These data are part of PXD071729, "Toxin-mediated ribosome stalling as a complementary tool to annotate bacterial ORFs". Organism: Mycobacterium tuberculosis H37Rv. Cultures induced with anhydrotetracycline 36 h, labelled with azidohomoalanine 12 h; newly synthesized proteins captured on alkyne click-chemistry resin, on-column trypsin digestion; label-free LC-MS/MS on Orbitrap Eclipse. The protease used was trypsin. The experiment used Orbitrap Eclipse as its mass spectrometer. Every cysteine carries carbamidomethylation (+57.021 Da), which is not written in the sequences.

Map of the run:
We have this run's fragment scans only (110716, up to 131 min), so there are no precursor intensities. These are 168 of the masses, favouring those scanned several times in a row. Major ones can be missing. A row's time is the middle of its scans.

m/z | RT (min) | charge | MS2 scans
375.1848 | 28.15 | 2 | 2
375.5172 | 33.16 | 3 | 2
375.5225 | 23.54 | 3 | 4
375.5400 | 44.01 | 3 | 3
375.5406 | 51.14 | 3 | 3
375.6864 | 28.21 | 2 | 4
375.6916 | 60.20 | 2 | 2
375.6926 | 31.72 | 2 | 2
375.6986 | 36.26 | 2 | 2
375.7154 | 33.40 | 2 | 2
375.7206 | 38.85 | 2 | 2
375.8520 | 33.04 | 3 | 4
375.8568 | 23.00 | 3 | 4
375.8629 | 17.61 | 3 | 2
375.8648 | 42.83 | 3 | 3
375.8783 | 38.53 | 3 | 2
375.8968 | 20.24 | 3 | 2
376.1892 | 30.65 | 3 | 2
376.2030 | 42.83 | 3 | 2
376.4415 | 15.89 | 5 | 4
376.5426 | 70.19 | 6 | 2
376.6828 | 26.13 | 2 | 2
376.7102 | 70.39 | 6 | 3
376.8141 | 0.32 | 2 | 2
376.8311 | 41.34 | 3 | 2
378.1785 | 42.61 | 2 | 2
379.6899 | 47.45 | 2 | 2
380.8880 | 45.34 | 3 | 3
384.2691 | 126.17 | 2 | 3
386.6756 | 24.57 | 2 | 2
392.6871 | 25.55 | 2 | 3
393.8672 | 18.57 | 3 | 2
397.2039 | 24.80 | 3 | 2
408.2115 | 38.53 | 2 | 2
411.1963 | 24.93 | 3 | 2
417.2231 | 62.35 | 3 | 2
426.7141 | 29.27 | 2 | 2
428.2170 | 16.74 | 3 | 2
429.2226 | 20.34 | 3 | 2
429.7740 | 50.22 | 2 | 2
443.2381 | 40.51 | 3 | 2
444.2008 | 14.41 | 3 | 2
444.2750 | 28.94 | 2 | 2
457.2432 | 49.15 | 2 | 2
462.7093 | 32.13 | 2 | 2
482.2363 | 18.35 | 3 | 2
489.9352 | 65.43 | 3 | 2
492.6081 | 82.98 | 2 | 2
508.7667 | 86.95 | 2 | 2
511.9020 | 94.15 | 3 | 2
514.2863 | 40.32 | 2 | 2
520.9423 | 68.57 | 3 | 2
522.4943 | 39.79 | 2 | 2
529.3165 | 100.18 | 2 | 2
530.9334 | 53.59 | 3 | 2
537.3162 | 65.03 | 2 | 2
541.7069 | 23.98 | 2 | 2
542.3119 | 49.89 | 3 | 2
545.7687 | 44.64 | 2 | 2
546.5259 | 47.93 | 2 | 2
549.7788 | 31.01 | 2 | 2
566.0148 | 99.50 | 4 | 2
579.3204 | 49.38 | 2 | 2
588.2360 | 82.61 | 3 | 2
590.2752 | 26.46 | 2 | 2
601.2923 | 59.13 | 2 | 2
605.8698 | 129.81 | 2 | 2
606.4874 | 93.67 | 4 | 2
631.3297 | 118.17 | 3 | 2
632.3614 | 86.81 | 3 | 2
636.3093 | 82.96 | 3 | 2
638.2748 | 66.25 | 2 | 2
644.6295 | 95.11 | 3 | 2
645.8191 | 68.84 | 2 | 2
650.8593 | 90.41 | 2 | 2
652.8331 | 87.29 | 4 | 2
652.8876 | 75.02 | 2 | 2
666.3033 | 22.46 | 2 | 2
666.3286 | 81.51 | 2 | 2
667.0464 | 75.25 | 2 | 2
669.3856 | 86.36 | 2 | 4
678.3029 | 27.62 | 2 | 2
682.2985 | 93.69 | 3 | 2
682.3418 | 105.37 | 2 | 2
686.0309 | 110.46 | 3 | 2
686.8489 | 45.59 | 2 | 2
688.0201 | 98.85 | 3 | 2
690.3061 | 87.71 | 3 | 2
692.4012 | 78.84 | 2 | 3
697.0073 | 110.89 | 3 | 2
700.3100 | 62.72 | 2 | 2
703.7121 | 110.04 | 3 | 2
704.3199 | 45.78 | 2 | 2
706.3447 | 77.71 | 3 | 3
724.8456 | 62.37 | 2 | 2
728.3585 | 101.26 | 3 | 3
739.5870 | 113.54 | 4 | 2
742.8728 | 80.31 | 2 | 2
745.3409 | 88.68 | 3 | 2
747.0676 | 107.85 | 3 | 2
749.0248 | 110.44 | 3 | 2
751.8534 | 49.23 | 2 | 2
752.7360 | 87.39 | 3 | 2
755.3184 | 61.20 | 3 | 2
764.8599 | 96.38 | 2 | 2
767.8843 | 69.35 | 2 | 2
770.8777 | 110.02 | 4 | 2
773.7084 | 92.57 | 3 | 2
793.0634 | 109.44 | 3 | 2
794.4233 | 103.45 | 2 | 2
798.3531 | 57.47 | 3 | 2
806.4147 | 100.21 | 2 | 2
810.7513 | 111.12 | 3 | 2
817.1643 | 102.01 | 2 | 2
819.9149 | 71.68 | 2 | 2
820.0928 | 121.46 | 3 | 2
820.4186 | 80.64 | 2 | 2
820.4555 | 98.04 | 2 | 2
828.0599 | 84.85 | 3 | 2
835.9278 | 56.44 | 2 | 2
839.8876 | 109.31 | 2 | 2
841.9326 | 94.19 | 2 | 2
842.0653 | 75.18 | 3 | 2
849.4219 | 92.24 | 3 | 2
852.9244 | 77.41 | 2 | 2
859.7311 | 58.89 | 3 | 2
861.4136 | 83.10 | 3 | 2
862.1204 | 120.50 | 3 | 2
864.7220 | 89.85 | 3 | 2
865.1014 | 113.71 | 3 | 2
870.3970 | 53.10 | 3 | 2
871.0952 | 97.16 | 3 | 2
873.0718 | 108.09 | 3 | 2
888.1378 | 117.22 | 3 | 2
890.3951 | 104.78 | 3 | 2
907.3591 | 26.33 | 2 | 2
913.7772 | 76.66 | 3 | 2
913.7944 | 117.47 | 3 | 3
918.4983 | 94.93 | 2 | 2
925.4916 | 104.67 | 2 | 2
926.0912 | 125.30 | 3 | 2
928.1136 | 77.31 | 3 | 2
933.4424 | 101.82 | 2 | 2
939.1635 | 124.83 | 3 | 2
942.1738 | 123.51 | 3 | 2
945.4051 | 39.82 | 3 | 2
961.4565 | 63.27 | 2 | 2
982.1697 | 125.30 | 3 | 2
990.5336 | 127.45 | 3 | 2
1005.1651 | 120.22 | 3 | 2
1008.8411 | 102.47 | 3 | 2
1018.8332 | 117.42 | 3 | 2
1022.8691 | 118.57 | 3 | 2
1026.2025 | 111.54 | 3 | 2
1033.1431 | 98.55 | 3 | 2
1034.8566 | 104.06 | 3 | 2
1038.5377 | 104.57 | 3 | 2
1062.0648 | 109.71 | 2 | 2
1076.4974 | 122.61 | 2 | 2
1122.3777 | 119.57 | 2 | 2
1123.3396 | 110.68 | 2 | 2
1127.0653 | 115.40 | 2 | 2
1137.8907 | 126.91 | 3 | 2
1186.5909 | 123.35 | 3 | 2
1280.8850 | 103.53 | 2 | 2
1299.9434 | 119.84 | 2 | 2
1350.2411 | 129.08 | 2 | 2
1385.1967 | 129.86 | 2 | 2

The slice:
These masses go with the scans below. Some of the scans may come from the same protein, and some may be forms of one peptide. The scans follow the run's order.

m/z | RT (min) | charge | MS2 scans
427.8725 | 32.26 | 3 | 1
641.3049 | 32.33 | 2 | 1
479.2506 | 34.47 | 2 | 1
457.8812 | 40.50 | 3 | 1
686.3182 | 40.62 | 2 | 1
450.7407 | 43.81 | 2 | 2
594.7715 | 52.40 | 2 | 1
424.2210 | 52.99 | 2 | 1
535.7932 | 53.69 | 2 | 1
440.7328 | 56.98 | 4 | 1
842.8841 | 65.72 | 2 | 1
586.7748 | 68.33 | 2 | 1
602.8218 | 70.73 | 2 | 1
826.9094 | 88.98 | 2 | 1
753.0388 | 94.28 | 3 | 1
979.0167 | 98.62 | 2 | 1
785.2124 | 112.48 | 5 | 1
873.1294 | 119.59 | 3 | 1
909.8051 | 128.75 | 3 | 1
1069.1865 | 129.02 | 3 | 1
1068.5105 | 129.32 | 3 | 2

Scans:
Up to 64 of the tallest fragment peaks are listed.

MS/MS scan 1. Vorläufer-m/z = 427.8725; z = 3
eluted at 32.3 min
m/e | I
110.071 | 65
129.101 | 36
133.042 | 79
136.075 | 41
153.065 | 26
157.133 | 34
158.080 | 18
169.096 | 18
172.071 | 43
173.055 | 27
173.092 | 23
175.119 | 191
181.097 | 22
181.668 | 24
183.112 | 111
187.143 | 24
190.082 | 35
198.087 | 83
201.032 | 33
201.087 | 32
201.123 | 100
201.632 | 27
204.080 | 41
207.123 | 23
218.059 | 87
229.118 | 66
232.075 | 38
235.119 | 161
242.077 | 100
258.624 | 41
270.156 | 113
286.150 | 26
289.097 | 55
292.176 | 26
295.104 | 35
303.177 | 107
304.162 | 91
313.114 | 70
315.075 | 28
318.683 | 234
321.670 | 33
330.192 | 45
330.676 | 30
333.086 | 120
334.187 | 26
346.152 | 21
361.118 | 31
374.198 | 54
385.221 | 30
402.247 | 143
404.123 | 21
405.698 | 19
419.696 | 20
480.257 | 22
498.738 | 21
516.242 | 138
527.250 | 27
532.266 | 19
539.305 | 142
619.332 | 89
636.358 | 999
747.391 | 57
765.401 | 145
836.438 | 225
Annotated peaks: y5 636.358, y5^2 318.683, y7 836.438, y1 175.119, int. PH 235.119, y6 765.401, y3 402.247, y4 539.305, int. DGC 333.086, y4^2 270.156, y2 303.177, a2 201.123, y5-NH3 619.332, int. GC 218.059, imm. C(cam) 133.042, b2 229.118, imm. H 110.071, y6-H2O 747.391, int. GCA 289.097, y6-H2O^2 374.198, int. CA-CO 204.080, int. CA 232.075, int. AE 201.087, int. CAE 361.118, y3-NH3 385.221, int. DG 173.055, y9^2 527.250, y2-NH3 286.150, int. PHV 334.187, int. PH-CO 207.123, int. AE-CO 173.092, int. DGCA 404.123, y8^2 498.738
Best match: LDGCAEPHVQR (prob. 99%)

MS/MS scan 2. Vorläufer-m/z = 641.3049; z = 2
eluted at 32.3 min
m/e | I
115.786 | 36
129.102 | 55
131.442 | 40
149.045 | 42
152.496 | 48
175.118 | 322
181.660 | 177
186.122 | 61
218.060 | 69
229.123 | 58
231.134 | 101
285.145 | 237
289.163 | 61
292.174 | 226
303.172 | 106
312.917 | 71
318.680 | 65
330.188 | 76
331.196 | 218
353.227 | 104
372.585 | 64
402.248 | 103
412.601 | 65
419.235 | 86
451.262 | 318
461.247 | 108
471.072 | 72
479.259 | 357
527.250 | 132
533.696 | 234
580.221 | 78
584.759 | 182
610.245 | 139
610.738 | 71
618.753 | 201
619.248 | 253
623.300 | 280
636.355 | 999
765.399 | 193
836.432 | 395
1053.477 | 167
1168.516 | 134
The same neutral mass as scan 1, in a different charge state and at about the same time. Shared peaks include scan 1's y1, y2, y3, y5, y5^2, y6, y7 and y9^2.
Annotated peaks: y5 636.355, y7 836.432, y1 175.118, y6 765.399, y10^2 584.759, y9 1053.477, y10 1168.516, y9^2 527.250, y2 303.172, y3 402.248, int. GC 218.060, y5^2 318.680
Best match: LDGCAEPHVQR (prob. 99%)

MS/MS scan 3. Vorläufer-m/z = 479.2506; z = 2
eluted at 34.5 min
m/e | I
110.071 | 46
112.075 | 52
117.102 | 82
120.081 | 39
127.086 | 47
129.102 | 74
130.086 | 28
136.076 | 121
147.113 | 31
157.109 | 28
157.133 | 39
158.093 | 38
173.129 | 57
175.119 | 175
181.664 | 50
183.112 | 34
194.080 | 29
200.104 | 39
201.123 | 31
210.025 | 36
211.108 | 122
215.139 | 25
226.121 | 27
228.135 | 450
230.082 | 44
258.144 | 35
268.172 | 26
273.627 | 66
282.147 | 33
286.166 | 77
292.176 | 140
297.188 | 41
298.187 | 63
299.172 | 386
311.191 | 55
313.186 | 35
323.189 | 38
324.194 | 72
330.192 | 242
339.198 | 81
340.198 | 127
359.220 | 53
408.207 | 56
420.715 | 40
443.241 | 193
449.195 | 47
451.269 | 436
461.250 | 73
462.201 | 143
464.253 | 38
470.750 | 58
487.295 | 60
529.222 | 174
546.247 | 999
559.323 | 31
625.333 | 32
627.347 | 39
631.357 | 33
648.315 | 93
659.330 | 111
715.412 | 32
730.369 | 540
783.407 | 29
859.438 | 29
Annotated peaks: y5 546.247, y7 730.369, b2 228.135, b3 299.172, y1 175.119, y5-NH3 529.222, b2-NH3 211.108, y6 659.330, y5^2 273.627, y4 449.195, int. QA 200.104, y1-NH3 158.093, int. QAI 313.186, b3-NH3 282.147, y1-H2O 157.109
Best match: VQAIPGGCR (prob. 99%)

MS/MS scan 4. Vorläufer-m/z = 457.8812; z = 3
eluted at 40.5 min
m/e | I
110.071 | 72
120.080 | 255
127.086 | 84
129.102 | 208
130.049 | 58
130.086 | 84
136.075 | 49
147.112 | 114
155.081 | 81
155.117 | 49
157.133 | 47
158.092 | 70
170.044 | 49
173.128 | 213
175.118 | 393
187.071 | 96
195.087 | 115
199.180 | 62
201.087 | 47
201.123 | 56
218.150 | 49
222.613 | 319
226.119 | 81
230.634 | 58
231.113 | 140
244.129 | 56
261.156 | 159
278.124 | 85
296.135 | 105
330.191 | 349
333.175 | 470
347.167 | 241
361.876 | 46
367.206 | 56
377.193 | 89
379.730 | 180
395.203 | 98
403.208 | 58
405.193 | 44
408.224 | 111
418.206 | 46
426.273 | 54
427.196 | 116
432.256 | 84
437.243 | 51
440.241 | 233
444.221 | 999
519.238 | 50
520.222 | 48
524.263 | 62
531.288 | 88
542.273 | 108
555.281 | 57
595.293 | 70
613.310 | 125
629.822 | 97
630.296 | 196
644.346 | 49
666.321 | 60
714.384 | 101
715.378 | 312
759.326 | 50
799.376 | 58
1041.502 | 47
Annotated peaks: y4 444.221, y1 175.118, y4^2 222.613, imm. F 120.080, y3 347.167, int. TV-CO 173.128, b6 613.310, y4-NH3 427.196, b2 195.087, b5 542.273, b3 296.135, b4 395.203, int. EG 187.071, b4-H2O 377.193, b3-H2O 278.124, int. PG-CO 127.086, int. PG 155.081, imm. H 110.071, b6-H2O 595.293, y1-NH3 158.092, b5-H2O 524.263, b8 799.376, int. TV 201.123, a4 367.206, y7 759.326, int. AE 201.087
Best match: GHTVFAEGEPGDR (prob. 99%)

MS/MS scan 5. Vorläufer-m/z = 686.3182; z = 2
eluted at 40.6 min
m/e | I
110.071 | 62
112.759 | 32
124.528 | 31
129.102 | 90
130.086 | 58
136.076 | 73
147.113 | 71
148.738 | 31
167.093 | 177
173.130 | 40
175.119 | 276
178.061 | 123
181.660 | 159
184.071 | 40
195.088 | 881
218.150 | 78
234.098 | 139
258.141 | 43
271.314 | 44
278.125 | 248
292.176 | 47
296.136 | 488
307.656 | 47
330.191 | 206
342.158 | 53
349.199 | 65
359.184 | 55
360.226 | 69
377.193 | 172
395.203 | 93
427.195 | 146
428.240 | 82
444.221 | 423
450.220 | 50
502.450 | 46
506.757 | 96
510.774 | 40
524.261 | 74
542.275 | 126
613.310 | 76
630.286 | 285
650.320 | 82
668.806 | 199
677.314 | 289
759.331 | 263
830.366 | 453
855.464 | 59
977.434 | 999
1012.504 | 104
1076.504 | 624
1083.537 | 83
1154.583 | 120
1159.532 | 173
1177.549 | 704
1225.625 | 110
Same neutral mass as scan 4, in a different charge state and at about the same time. The peaks in common include scan 4's b2, b3, b4, b5, b6, y1, y4 and y7.
Annotated peaks: y9 977.434, b2 195.088, y11 1177.549, y10 1076.504, b3 296.136, y8 830.366, y4 444.221, p-H2O^2 677.314, y6 630.286, y1 175.119, y7 759.331, b3-H2O 278.125, a2 167.093, y11-H2O 1159.532, b4-H2O 377.193, y4-NH3 427.195, b5 542.275, b4 395.203, b6 613.310, b5-H2O 524.261, imm. H 110.071
Best match: GHTVFAEGEPGDR (prob. 99%)

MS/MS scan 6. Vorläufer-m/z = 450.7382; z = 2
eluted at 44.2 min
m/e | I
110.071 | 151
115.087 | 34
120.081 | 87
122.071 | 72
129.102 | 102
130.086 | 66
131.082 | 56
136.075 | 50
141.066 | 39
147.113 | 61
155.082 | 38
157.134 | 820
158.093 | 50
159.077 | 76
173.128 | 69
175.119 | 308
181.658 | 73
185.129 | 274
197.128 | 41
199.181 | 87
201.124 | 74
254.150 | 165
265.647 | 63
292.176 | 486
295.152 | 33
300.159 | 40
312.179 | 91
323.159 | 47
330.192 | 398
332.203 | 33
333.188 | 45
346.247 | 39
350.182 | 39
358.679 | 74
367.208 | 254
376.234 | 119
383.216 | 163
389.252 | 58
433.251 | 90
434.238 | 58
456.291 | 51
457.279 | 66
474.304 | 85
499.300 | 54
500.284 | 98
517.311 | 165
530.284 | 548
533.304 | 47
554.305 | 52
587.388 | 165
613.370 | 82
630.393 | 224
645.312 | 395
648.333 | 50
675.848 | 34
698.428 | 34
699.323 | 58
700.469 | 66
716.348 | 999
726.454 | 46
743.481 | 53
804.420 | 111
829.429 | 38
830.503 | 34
Annotated peaks: y6 716.348, a2 157.134, y4 530.284, y5 645.312, y1 175.119, b2 185.129, y3 383.216, imm. H 110.071, y2 312.179, imm. F 120.081, y6^2 358.679, y4^2 265.647, y6-NH3 699.323, y1-NH3 158.093, y5^2 323.159, y7 829.429, y2-NH3 295.152
Best match: ALADFAHR (prob. 99%)

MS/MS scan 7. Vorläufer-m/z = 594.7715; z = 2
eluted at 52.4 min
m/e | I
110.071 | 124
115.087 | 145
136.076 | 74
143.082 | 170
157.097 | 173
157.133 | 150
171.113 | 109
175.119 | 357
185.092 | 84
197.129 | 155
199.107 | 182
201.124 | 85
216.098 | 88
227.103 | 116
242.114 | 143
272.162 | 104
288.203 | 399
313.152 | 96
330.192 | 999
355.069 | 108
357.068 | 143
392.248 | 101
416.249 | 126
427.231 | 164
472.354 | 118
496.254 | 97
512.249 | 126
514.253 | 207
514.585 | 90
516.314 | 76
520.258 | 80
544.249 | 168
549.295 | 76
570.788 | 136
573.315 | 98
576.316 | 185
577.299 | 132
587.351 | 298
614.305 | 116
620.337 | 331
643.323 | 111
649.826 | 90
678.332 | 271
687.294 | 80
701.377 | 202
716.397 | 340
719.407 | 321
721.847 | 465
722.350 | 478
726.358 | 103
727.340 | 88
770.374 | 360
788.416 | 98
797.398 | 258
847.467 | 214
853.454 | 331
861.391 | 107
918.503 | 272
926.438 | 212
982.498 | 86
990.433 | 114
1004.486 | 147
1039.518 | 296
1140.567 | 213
Annotated peaks: y1 175.119, y7-CH4SO 797.398, y8-CH4SO 926.438, b2 199.107, y9^2 544.249, y9-CH4SO^2 512.249, y8 990.433, y5 643.323, a2 171.113, y7 861.391, y6-CH4SO 726.358, y4 496.254, imm. Y 136.076
Best match: TPEAM(+15.99)FSYAR (prob. 90%)
Probably mixed in: AAVPSGASTGEHEAVELR (3+), giving b2 143.082, y2 288.203, y4 516.314, y5 587.351, y6 716.397, y7 853.454, y8 982.498, y9 1039.518, y10 1140.567

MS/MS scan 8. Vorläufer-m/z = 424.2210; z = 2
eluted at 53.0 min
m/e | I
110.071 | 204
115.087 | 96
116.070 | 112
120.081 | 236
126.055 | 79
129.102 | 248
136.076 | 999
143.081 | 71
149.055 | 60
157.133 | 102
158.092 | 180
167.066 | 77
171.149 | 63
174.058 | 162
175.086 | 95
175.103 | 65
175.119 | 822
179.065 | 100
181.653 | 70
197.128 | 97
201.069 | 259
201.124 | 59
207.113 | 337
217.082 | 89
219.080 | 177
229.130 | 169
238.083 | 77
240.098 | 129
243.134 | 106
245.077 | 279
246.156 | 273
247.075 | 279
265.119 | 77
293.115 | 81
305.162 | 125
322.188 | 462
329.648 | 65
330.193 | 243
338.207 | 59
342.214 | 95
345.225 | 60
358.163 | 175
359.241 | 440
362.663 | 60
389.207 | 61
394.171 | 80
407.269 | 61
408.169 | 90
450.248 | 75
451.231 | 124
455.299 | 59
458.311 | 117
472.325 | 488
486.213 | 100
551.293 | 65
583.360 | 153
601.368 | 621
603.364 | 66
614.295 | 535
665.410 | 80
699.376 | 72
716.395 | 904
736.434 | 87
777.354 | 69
Annotated peaks: y6 716.395, y1 175.119, y5 601.368, y4 472.325, y3 359.241, b2 247.075, y2 246.156, y1-NH3 158.092, a2 219.080, int. DEI 358.163, y2-NH3 229.130, y5-H2O 583.360, y3-NH3 342.214, y4-NH3 455.299
Best match: MDEILAR (prob. 70%); MDELLAR (prob. 30%)
The sequence fits with Ile and with Leu.

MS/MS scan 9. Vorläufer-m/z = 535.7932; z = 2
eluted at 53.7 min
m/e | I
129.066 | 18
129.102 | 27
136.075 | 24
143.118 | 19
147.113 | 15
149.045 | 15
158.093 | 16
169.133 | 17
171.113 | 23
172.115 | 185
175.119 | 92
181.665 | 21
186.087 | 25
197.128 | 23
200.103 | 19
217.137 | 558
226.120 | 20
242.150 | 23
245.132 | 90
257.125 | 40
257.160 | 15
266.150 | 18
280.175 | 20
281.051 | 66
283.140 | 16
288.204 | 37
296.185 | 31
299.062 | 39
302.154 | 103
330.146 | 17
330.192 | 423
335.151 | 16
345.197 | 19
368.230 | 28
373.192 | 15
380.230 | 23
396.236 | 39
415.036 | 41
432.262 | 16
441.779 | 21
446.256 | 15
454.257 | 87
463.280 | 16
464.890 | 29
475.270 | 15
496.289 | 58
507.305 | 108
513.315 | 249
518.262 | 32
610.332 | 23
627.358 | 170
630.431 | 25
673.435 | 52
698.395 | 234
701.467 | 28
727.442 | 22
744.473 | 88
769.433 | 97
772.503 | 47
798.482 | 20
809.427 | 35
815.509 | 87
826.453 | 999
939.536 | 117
Annotated peaks: y8 826.453, a2 217.137, y4 513.315, y6 698.395, y5 627.358, y9 939.536, b3 302.154, y7 769.433, y1 175.119, b2 245.132, y4-NH3 496.289, int. AAN 257.125, y2 288.204, y8-NH3 809.427, int. AN 186.087, int. LG 171.113, y5-NH3 610.332, int. QL 242.150, int. PQ 226.120, a4 345.197, int. LG-CO 143.118, int. GAA 200.103, int. GA 129.066, int. ANP 283.140, y1-NH3 158.093, b4 373.192
Best match: MLGAANPQLR (prob. 99%)

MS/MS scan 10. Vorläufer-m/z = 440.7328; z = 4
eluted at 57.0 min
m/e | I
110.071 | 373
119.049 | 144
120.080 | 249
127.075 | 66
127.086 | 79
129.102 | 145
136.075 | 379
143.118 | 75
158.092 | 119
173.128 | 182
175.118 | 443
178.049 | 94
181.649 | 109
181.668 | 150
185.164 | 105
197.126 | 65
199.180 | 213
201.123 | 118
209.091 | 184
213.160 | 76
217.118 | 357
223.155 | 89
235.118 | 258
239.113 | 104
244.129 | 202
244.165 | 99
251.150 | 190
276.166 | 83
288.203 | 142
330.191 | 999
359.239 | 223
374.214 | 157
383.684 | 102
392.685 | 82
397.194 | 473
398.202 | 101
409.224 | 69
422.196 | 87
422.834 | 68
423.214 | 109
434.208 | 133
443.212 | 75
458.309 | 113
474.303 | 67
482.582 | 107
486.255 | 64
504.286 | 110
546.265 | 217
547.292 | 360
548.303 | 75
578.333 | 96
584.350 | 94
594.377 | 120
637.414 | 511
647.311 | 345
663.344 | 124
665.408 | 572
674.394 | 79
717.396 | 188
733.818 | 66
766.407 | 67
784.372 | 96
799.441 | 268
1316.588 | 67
Annotated peaks: y1 175.118, imm. H 110.071, y6 647.311, y5 546.265, a2 173.128, y3 374.214, y8-H2O^2 434.208, y12^2 663.344, y1-NH3 158.092, b2 201.123, y7-H2O^2 383.684, y7 784.372, y7^2 392.685, y8^2 443.212, b10-H2O^2 548.303
Best match: LSPHLLVDTHTGDQAR (prob. 99%)

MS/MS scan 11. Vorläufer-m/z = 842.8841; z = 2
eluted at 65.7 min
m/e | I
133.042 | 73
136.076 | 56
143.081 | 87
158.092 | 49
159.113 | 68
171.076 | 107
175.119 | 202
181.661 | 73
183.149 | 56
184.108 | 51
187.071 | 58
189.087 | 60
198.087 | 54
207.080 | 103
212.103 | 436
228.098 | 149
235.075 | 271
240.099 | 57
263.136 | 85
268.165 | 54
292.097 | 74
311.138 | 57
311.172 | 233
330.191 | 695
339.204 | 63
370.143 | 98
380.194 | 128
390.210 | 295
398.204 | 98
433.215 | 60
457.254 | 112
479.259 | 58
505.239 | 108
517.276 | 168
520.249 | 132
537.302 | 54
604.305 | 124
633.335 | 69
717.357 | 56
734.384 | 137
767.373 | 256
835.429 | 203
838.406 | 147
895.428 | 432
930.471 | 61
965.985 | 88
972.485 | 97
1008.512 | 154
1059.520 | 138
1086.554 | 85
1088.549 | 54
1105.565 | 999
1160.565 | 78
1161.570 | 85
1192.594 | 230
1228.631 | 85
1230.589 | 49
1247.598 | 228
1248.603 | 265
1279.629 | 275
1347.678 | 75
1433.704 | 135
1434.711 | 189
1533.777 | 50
Annotated peaks: y10 1105.565, y8 895.428, y3 390.210, y12 1279.629, y6 767.373, y11 1192.594, y1 175.119, y9 1008.512, b3-H2O 228.098, y7 838.406, y5 604.305, y4 505.239, b2-H2O 171.076, imm. C(cam) 133.042, int. PLGA 339.204, b2 189.087, imm. Y 136.076, int. PLG 268.165, y1-NH3 158.092
Best match: STGCSSPLGAYVDNTR (prob. 99%)

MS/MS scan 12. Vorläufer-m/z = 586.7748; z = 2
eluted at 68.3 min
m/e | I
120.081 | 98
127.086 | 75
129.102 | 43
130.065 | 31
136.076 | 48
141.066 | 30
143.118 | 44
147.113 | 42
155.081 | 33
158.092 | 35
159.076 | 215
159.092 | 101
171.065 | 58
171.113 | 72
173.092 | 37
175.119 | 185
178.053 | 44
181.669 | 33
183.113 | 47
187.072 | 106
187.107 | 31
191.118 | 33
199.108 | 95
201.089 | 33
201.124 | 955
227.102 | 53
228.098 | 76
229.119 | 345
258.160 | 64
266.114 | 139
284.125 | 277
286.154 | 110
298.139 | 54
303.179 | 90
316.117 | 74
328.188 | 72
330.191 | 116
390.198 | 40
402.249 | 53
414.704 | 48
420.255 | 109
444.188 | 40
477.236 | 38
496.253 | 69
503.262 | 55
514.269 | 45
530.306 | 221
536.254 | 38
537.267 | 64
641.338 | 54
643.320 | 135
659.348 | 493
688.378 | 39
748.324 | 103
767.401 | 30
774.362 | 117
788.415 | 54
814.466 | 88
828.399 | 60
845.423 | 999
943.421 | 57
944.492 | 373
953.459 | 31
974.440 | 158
Compared with scan 7, the neutral mass is about 15.99 Da lighter. Recurring here: that scan's b2, y1, y4 and y5. Moved by the same mass, divided by the ion's charge: that scan's y8 to 974.440, y9^2 to 536.254.
Annotated peaks: y1 175.119, y8 974.440, y5 643.320, y6 774.362, imm. F 120.081, b2 199.108, a2 171.113, y4 496.253, imm. Y 136.076, y9^2 536.254, y1-NH3 158.092
Best match: TPEAMFSYAR (prob. 90%)
Probably mixed in: DIVWEQVQR (2+), giving b2 229.119, y2 303.179, b3 328.188, y3 402.249, b4 514.269, y4 530.306, y5 659.348, y6 845.423, y7 944.492

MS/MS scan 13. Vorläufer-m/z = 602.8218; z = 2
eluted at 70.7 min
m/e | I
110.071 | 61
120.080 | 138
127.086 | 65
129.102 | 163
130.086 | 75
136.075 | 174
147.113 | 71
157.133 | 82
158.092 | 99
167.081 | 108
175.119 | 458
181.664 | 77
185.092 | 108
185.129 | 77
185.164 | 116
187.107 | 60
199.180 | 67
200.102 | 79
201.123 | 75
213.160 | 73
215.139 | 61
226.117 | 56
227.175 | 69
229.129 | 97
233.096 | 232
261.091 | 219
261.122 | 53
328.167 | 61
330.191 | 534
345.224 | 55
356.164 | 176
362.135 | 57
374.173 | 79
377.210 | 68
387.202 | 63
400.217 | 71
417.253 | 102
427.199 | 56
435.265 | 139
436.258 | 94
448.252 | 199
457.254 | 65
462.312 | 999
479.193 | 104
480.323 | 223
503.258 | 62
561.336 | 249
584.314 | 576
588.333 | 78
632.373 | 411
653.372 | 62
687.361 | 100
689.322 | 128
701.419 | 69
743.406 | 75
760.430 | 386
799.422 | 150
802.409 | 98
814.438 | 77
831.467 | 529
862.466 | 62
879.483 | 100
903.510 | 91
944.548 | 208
Annotated peaks: y8 831.467, y1 175.119, y6 632.373, y7 760.430, y5 561.336, a2 233.096, b2 261.091, y9 944.548, y4 448.252, b3-H2O 356.164, y1-NH3 158.092, b3 374.173, y8-NH3 814.438, y7-NH3 743.406, y3 377.210, b4-H2O 427.199
Best match: EMLAQAIATTR (prob. 99%)

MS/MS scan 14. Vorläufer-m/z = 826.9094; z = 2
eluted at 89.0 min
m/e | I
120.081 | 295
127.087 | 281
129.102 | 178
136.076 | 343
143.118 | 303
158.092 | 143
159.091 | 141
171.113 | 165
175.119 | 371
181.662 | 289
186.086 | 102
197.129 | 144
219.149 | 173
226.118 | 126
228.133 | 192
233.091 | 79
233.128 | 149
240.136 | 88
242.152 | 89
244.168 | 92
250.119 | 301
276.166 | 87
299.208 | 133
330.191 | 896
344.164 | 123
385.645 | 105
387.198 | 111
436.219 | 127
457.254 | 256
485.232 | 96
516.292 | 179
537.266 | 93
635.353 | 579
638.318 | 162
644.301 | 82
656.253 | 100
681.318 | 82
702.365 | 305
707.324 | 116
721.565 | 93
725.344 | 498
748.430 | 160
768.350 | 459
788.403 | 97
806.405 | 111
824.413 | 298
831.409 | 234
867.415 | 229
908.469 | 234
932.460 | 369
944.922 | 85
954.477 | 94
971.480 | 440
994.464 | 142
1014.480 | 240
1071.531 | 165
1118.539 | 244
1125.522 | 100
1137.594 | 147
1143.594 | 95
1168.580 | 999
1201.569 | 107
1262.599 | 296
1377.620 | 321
Annotated peaks: y9 1168.580, y5 635.353, y1 175.119, imm. Y 136.076, a2 143.118, y7 908.469, b2 171.113, y8 1071.531, y6 748.430, y1-NH3 158.092, b5 485.232, b3 242.152
Best match: GLANEPYCLPYTVR (prob. 99%)
Probably mixed in: NYDGSWTEWGNAVR (2+), giving y5 516.292, y6 702.365, y7 831.409, y8 932.460, y9 1118.539, y11 1262.599, y12 1377.620

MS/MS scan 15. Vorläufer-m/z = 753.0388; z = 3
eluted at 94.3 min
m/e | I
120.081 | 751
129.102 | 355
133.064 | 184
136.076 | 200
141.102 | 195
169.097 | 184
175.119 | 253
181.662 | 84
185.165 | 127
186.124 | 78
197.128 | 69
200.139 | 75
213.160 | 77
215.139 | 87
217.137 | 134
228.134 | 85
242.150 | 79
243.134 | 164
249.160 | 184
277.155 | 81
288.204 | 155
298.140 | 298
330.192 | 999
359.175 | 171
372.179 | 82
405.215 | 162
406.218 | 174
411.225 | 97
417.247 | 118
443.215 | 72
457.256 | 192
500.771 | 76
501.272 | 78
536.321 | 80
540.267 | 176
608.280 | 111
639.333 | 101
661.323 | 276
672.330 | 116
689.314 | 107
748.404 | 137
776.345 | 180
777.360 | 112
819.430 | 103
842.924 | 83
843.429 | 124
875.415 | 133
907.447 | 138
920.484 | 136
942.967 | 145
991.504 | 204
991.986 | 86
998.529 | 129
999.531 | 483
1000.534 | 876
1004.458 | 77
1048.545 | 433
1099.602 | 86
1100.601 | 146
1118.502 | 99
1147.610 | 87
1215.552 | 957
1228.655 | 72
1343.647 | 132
Annotated peaks: y10 1215.552, imm. F 120.081, int. PAE 298.140, y5 661.323, y1 175.119, y6 776.345, int. PAELE 540.267, y2 288.204, y16^2 942.967, y15^2 907.447, y7 875.415, y11 1343.647, y14^2 13C 843.429, y3 417.247, y11^2 672.330, y10^2 608.280, int. PAELEV 639.333, y9 1118.502, int. PAEL 411.225, y14^2 842.924, int. ELE 372.179, y8 1004.458, int. AELE 443.215
Best match: GAFPAELEVKPNEVDEDELR (prob. 99%)

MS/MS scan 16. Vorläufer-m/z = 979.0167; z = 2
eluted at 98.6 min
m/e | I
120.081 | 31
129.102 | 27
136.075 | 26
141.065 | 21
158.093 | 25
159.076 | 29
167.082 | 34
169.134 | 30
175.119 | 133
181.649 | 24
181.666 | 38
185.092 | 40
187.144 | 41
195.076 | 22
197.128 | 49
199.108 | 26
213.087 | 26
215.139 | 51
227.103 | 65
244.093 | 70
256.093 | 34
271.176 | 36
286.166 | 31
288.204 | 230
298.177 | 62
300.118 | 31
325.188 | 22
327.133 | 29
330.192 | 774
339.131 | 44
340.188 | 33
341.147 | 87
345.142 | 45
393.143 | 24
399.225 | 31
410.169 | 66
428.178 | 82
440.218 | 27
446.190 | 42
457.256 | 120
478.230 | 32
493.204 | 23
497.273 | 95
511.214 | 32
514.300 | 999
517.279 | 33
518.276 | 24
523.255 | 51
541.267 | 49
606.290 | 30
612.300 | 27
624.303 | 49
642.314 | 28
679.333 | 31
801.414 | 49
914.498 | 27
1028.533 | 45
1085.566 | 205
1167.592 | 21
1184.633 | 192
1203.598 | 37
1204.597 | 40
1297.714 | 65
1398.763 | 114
Annotated peaks: y4 514.300, y2 288.204, y10 1085.566, y11 1184.633, y1 175.119, y13 1398.763, y4-NH3 497.273, b5-H2O 428.178, b3 244.093, y12 1297.714, int. PE 227.103, int. TI 215.139, y7 801.414, int. TI-H2O 197.128, b6-H2O 541.267, y9 1028.533, b4 345.142, b5 446.190, int. TI-CO 187.144, int. DP-CO 185.092, y2-NH3 271.176, int. PEL 340.188, b4-H2O 327.133, b7-H2O 642.314, y8 914.498, y5-NH3 612.300, int. DP 213.087, int. PE-CO 199.108, y1-NH3 158.093
Best match: AGDTTITIVGNLTADPELR (prob. 99%)

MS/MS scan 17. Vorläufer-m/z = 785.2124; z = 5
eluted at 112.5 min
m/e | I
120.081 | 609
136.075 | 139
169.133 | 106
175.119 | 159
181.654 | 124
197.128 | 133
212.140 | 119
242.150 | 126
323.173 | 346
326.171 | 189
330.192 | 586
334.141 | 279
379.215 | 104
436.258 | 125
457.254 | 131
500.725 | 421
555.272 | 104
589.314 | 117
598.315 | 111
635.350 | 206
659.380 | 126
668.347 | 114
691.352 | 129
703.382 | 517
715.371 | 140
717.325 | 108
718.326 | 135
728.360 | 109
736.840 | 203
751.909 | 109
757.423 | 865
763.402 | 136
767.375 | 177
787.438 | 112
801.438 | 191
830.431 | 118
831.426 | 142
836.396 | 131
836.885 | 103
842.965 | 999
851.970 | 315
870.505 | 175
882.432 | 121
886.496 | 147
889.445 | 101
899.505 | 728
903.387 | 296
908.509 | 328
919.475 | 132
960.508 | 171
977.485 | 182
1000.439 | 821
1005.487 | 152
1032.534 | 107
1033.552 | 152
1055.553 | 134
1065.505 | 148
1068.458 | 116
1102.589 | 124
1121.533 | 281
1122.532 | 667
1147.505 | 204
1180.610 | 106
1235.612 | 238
Annotated peaks: b15-H2O^2 842.965, y8 1000.439, b16-H2O^2 899.505, imm. F 120.081, b12^2 703.382, y8^2 500.725, int. PPQ 323.173, b16^2 908.509, b15^2 851.970, y7 903.387, y9 1147.505, y12^2 736.840, b14^2 801.438, int. PVE 326.171, y18^2 1005.487, imm. Y 136.075, int. PV 197.128, y15^2 836.396, int. QL 242.150, int. IPPQ 436.258, b13^2 751.909, int. PV-CO 169.133
Best match: IDEIRPAFIHVNPVTIPPQLAGAPVEFPPYDHDEK (prob. 90%)

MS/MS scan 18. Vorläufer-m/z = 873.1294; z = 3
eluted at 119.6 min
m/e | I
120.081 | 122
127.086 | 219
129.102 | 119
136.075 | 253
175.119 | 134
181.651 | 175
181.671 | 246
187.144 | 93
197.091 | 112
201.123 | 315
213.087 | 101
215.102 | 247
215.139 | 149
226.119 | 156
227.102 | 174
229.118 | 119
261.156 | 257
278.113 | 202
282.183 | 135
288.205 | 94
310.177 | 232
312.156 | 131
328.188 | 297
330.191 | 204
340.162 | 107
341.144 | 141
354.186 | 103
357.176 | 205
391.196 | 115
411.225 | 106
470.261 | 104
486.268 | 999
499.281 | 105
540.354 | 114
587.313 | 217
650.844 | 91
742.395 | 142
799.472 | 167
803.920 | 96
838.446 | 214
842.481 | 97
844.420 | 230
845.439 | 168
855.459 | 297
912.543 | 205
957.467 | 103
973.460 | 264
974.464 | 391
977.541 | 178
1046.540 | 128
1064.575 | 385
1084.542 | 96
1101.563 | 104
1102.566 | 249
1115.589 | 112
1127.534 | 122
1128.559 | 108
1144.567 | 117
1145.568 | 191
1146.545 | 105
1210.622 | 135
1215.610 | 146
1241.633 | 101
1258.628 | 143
Annotated peaks: no ion series assigned
Best match: unknown

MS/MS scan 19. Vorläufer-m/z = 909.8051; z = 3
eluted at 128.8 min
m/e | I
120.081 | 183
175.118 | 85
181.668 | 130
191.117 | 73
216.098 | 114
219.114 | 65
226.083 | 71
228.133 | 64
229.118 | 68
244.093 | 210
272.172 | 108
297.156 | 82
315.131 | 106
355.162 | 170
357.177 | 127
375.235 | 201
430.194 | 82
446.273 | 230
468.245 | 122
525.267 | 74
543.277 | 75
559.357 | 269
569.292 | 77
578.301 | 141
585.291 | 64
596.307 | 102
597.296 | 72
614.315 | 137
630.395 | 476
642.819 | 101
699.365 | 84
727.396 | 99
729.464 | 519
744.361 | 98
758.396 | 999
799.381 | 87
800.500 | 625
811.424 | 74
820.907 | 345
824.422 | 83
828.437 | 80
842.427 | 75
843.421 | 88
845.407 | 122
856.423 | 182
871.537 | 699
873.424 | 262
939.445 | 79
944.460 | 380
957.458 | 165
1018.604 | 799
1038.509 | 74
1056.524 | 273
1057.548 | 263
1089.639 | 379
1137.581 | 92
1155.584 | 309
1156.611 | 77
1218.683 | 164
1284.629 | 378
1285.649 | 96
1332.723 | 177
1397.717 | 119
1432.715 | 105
Annotated peaks: y6 758.396, y8 944.460, y9 1057.548, y7 873.424, imm. F 120.081, int. PEQ 355.162, b6 614.315, int. PEQL 468.245, b2 216.098, y2 272.172, y12 1432.715, b6-H2O 596.307, b7 727.396, int. PEQLFE 744.361, y11 1285.649, y1 175.118, b3-H2O 297.156, b4 430.194, b8 828.437, y10 1156.611, b5 543.277, b5-H2O 525.267, b8-NH3 811.424, b6-NH3 597.296
Best match: NTVDLAITPEQLFEVLADPQAW(+3.99)PR (prob. 85%)

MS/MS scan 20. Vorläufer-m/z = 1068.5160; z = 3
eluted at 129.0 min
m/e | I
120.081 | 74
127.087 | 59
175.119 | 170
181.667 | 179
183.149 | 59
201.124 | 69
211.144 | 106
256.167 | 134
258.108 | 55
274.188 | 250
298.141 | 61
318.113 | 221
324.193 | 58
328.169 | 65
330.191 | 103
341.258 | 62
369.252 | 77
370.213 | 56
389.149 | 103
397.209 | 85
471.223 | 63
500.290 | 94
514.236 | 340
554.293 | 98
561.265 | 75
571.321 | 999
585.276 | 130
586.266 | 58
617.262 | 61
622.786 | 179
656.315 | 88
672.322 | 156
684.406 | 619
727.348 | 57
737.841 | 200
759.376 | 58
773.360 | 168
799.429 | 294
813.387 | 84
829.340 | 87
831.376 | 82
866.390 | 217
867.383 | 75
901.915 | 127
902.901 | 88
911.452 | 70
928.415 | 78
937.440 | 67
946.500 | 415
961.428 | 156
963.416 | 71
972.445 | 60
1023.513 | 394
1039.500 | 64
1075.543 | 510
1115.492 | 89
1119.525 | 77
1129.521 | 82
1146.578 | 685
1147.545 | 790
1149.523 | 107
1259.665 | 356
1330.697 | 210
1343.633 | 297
Annotated peaks: y5 571.321, y10 1146.578, y6 684.406, y9 1075.543, y8 946.500, y11 1259.665, int. PVMAD 514.236, b13 1343.633, y7 799.429, y2 274.188, int. MAD 318.113, y12 1330.697, y1 175.119, b10 961.428, b3 256.167, int. IP 211.144, int. SDW 389.149, y5-NH3 554.293, b5 500.290, int. DIPA 397.209, b4 369.252, imm. F 120.081, int. PVM 328.169, a4 341.258, int. PAE 298.141, int. IP-CO 183.149, b8 759.376, int. ADA 258.108
Best match: VGVIMGSDSDWPVMADAAAALAEFDIPAEVR (prob. 99%)

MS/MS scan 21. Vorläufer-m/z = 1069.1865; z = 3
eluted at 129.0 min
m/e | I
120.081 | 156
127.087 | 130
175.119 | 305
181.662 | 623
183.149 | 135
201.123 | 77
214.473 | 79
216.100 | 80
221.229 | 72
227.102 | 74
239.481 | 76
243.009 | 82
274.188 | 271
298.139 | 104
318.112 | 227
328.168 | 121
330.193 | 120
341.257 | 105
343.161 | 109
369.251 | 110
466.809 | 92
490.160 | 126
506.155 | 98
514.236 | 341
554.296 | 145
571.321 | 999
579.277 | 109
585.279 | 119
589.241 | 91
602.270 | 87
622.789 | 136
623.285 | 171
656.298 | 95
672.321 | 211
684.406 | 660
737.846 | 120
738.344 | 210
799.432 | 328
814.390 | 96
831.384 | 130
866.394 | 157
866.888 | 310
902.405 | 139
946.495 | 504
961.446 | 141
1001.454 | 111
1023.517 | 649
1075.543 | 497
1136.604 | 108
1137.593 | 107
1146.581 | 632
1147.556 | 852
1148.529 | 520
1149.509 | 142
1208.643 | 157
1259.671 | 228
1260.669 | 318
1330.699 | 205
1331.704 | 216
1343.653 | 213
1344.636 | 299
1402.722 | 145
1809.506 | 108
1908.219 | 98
Annotated peaks: y5 571.321, y6 684.406, y10 1146.581, y8 946.495, y9 1075.543, int. PVMAD 514.236, y7 799.432, y11 13C 1260.669, y1 175.119, y2 274.188, y11 1259.671, int. MAD 318.112, y12 13C 1331.704, y12 1330.699, imm. F 120.081, y5-NH3 554.296, int. PVM 328.168, b4 369.251, a4 341.257, int. PAE 298.139
Best match: VGVIMGSDSDWPVMADAAAALAEFDIPAEVR with an M+2 precursor (prob. 90%)

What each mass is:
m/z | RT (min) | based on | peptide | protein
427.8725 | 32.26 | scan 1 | LDGCAEPHVQR | tatD
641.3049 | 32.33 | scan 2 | LDGCAEPHVQR | tatD
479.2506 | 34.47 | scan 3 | VQAIPGGCR | Rv2574
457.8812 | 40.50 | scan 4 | GHTVFAEGEPGDR | crp
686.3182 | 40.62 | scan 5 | GHTVFAEGEPGDR | crp
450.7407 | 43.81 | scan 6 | ALADFAHR | crp
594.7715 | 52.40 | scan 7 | TPEAM(+15.99)FSYAR | purE
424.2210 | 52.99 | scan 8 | MDEILAR (I or L uncertain) | crp (or a close relative)
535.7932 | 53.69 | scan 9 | MLGAANPQLR | purE
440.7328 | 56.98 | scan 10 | LSPHLLVDTHTGDQAR | lprO
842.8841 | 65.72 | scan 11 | STGCSSPLGAYVDNTR | lprO
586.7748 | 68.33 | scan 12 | TPEAMFSYAR | purE
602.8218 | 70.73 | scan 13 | EMLAQAIATTR | lprO
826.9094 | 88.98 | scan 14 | GLANEPYCLPYTVR | tatD
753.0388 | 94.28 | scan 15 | GAFPAELEVKPNEVDEDELR | 2-heptyl-1-hydroxyquinolin-4(1H)-one methyltransferase (O69667)
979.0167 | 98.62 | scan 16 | AGDTTITIVGNLTADPELR | ssb
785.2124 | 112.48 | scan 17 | IDEIRPAFIHVNPVTIPPQLAGAPVEFPPYDHDEK | 2-heptyl-1-hydroxyquinolin-4(1H)-one methyltransferase (O69667)
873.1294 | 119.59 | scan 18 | unknown | -
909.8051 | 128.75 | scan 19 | NTVDLAITPEQLFEVLADPQAW(+3.99)PR | Rv2574
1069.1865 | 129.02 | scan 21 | VGVIMGSDSDWPVMADAAAALAEFDIPAEVR with an M+2 precursor | purE
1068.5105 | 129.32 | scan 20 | VGVIMGSDSDWPVMADAAAALAEFDIPAEVR | purE

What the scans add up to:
- Scans 1, 2 and 14: 2 peptides of Uncharacterized metal-dependent hydrolase TatD (tatD, O08343). These scans cover residues 104-114 and 219-232 of its 264 residues.
- Scans 3 and 19: 2 peptides of Uncharacterized protein Rv2574 (Rv2574, P9WL87). These scans cover residues 21-44 and 110-118 of its 167 residues.
- Scans 4, 5, 6 and 8: 3 peptides of CRP-like cAMP-activated global transcriptional regulator (crp, P9WMH3). These scans cover residues 1-7, 34-46 and 194-201 of its 224 residues. 1 of the peptides could also come from a close relative.
- Scans 7, 9, 12, 20 and 21: 3 peptides of N5-carboxyaminoimidazole ribonucleotide mutase (purE, P9WHM1). These scans cover residues 10-40, 47-56 and 134-143 of its 174 residues.
- Scans 10, 11 and 13: 3 peptides of Possible lipoprotein LprO (lprO, O07423). These scans cover residues 49-59, 101-116 and 169-184 of its 369 residues.
- Scans 15 and 17: 2 peptides of 2-heptyl-1-hydroxyquinolin-4(1H)-one methyltransferase (Rv3699, O69667). These scans cover residues 155-174 and 183-217 of its 233 residues.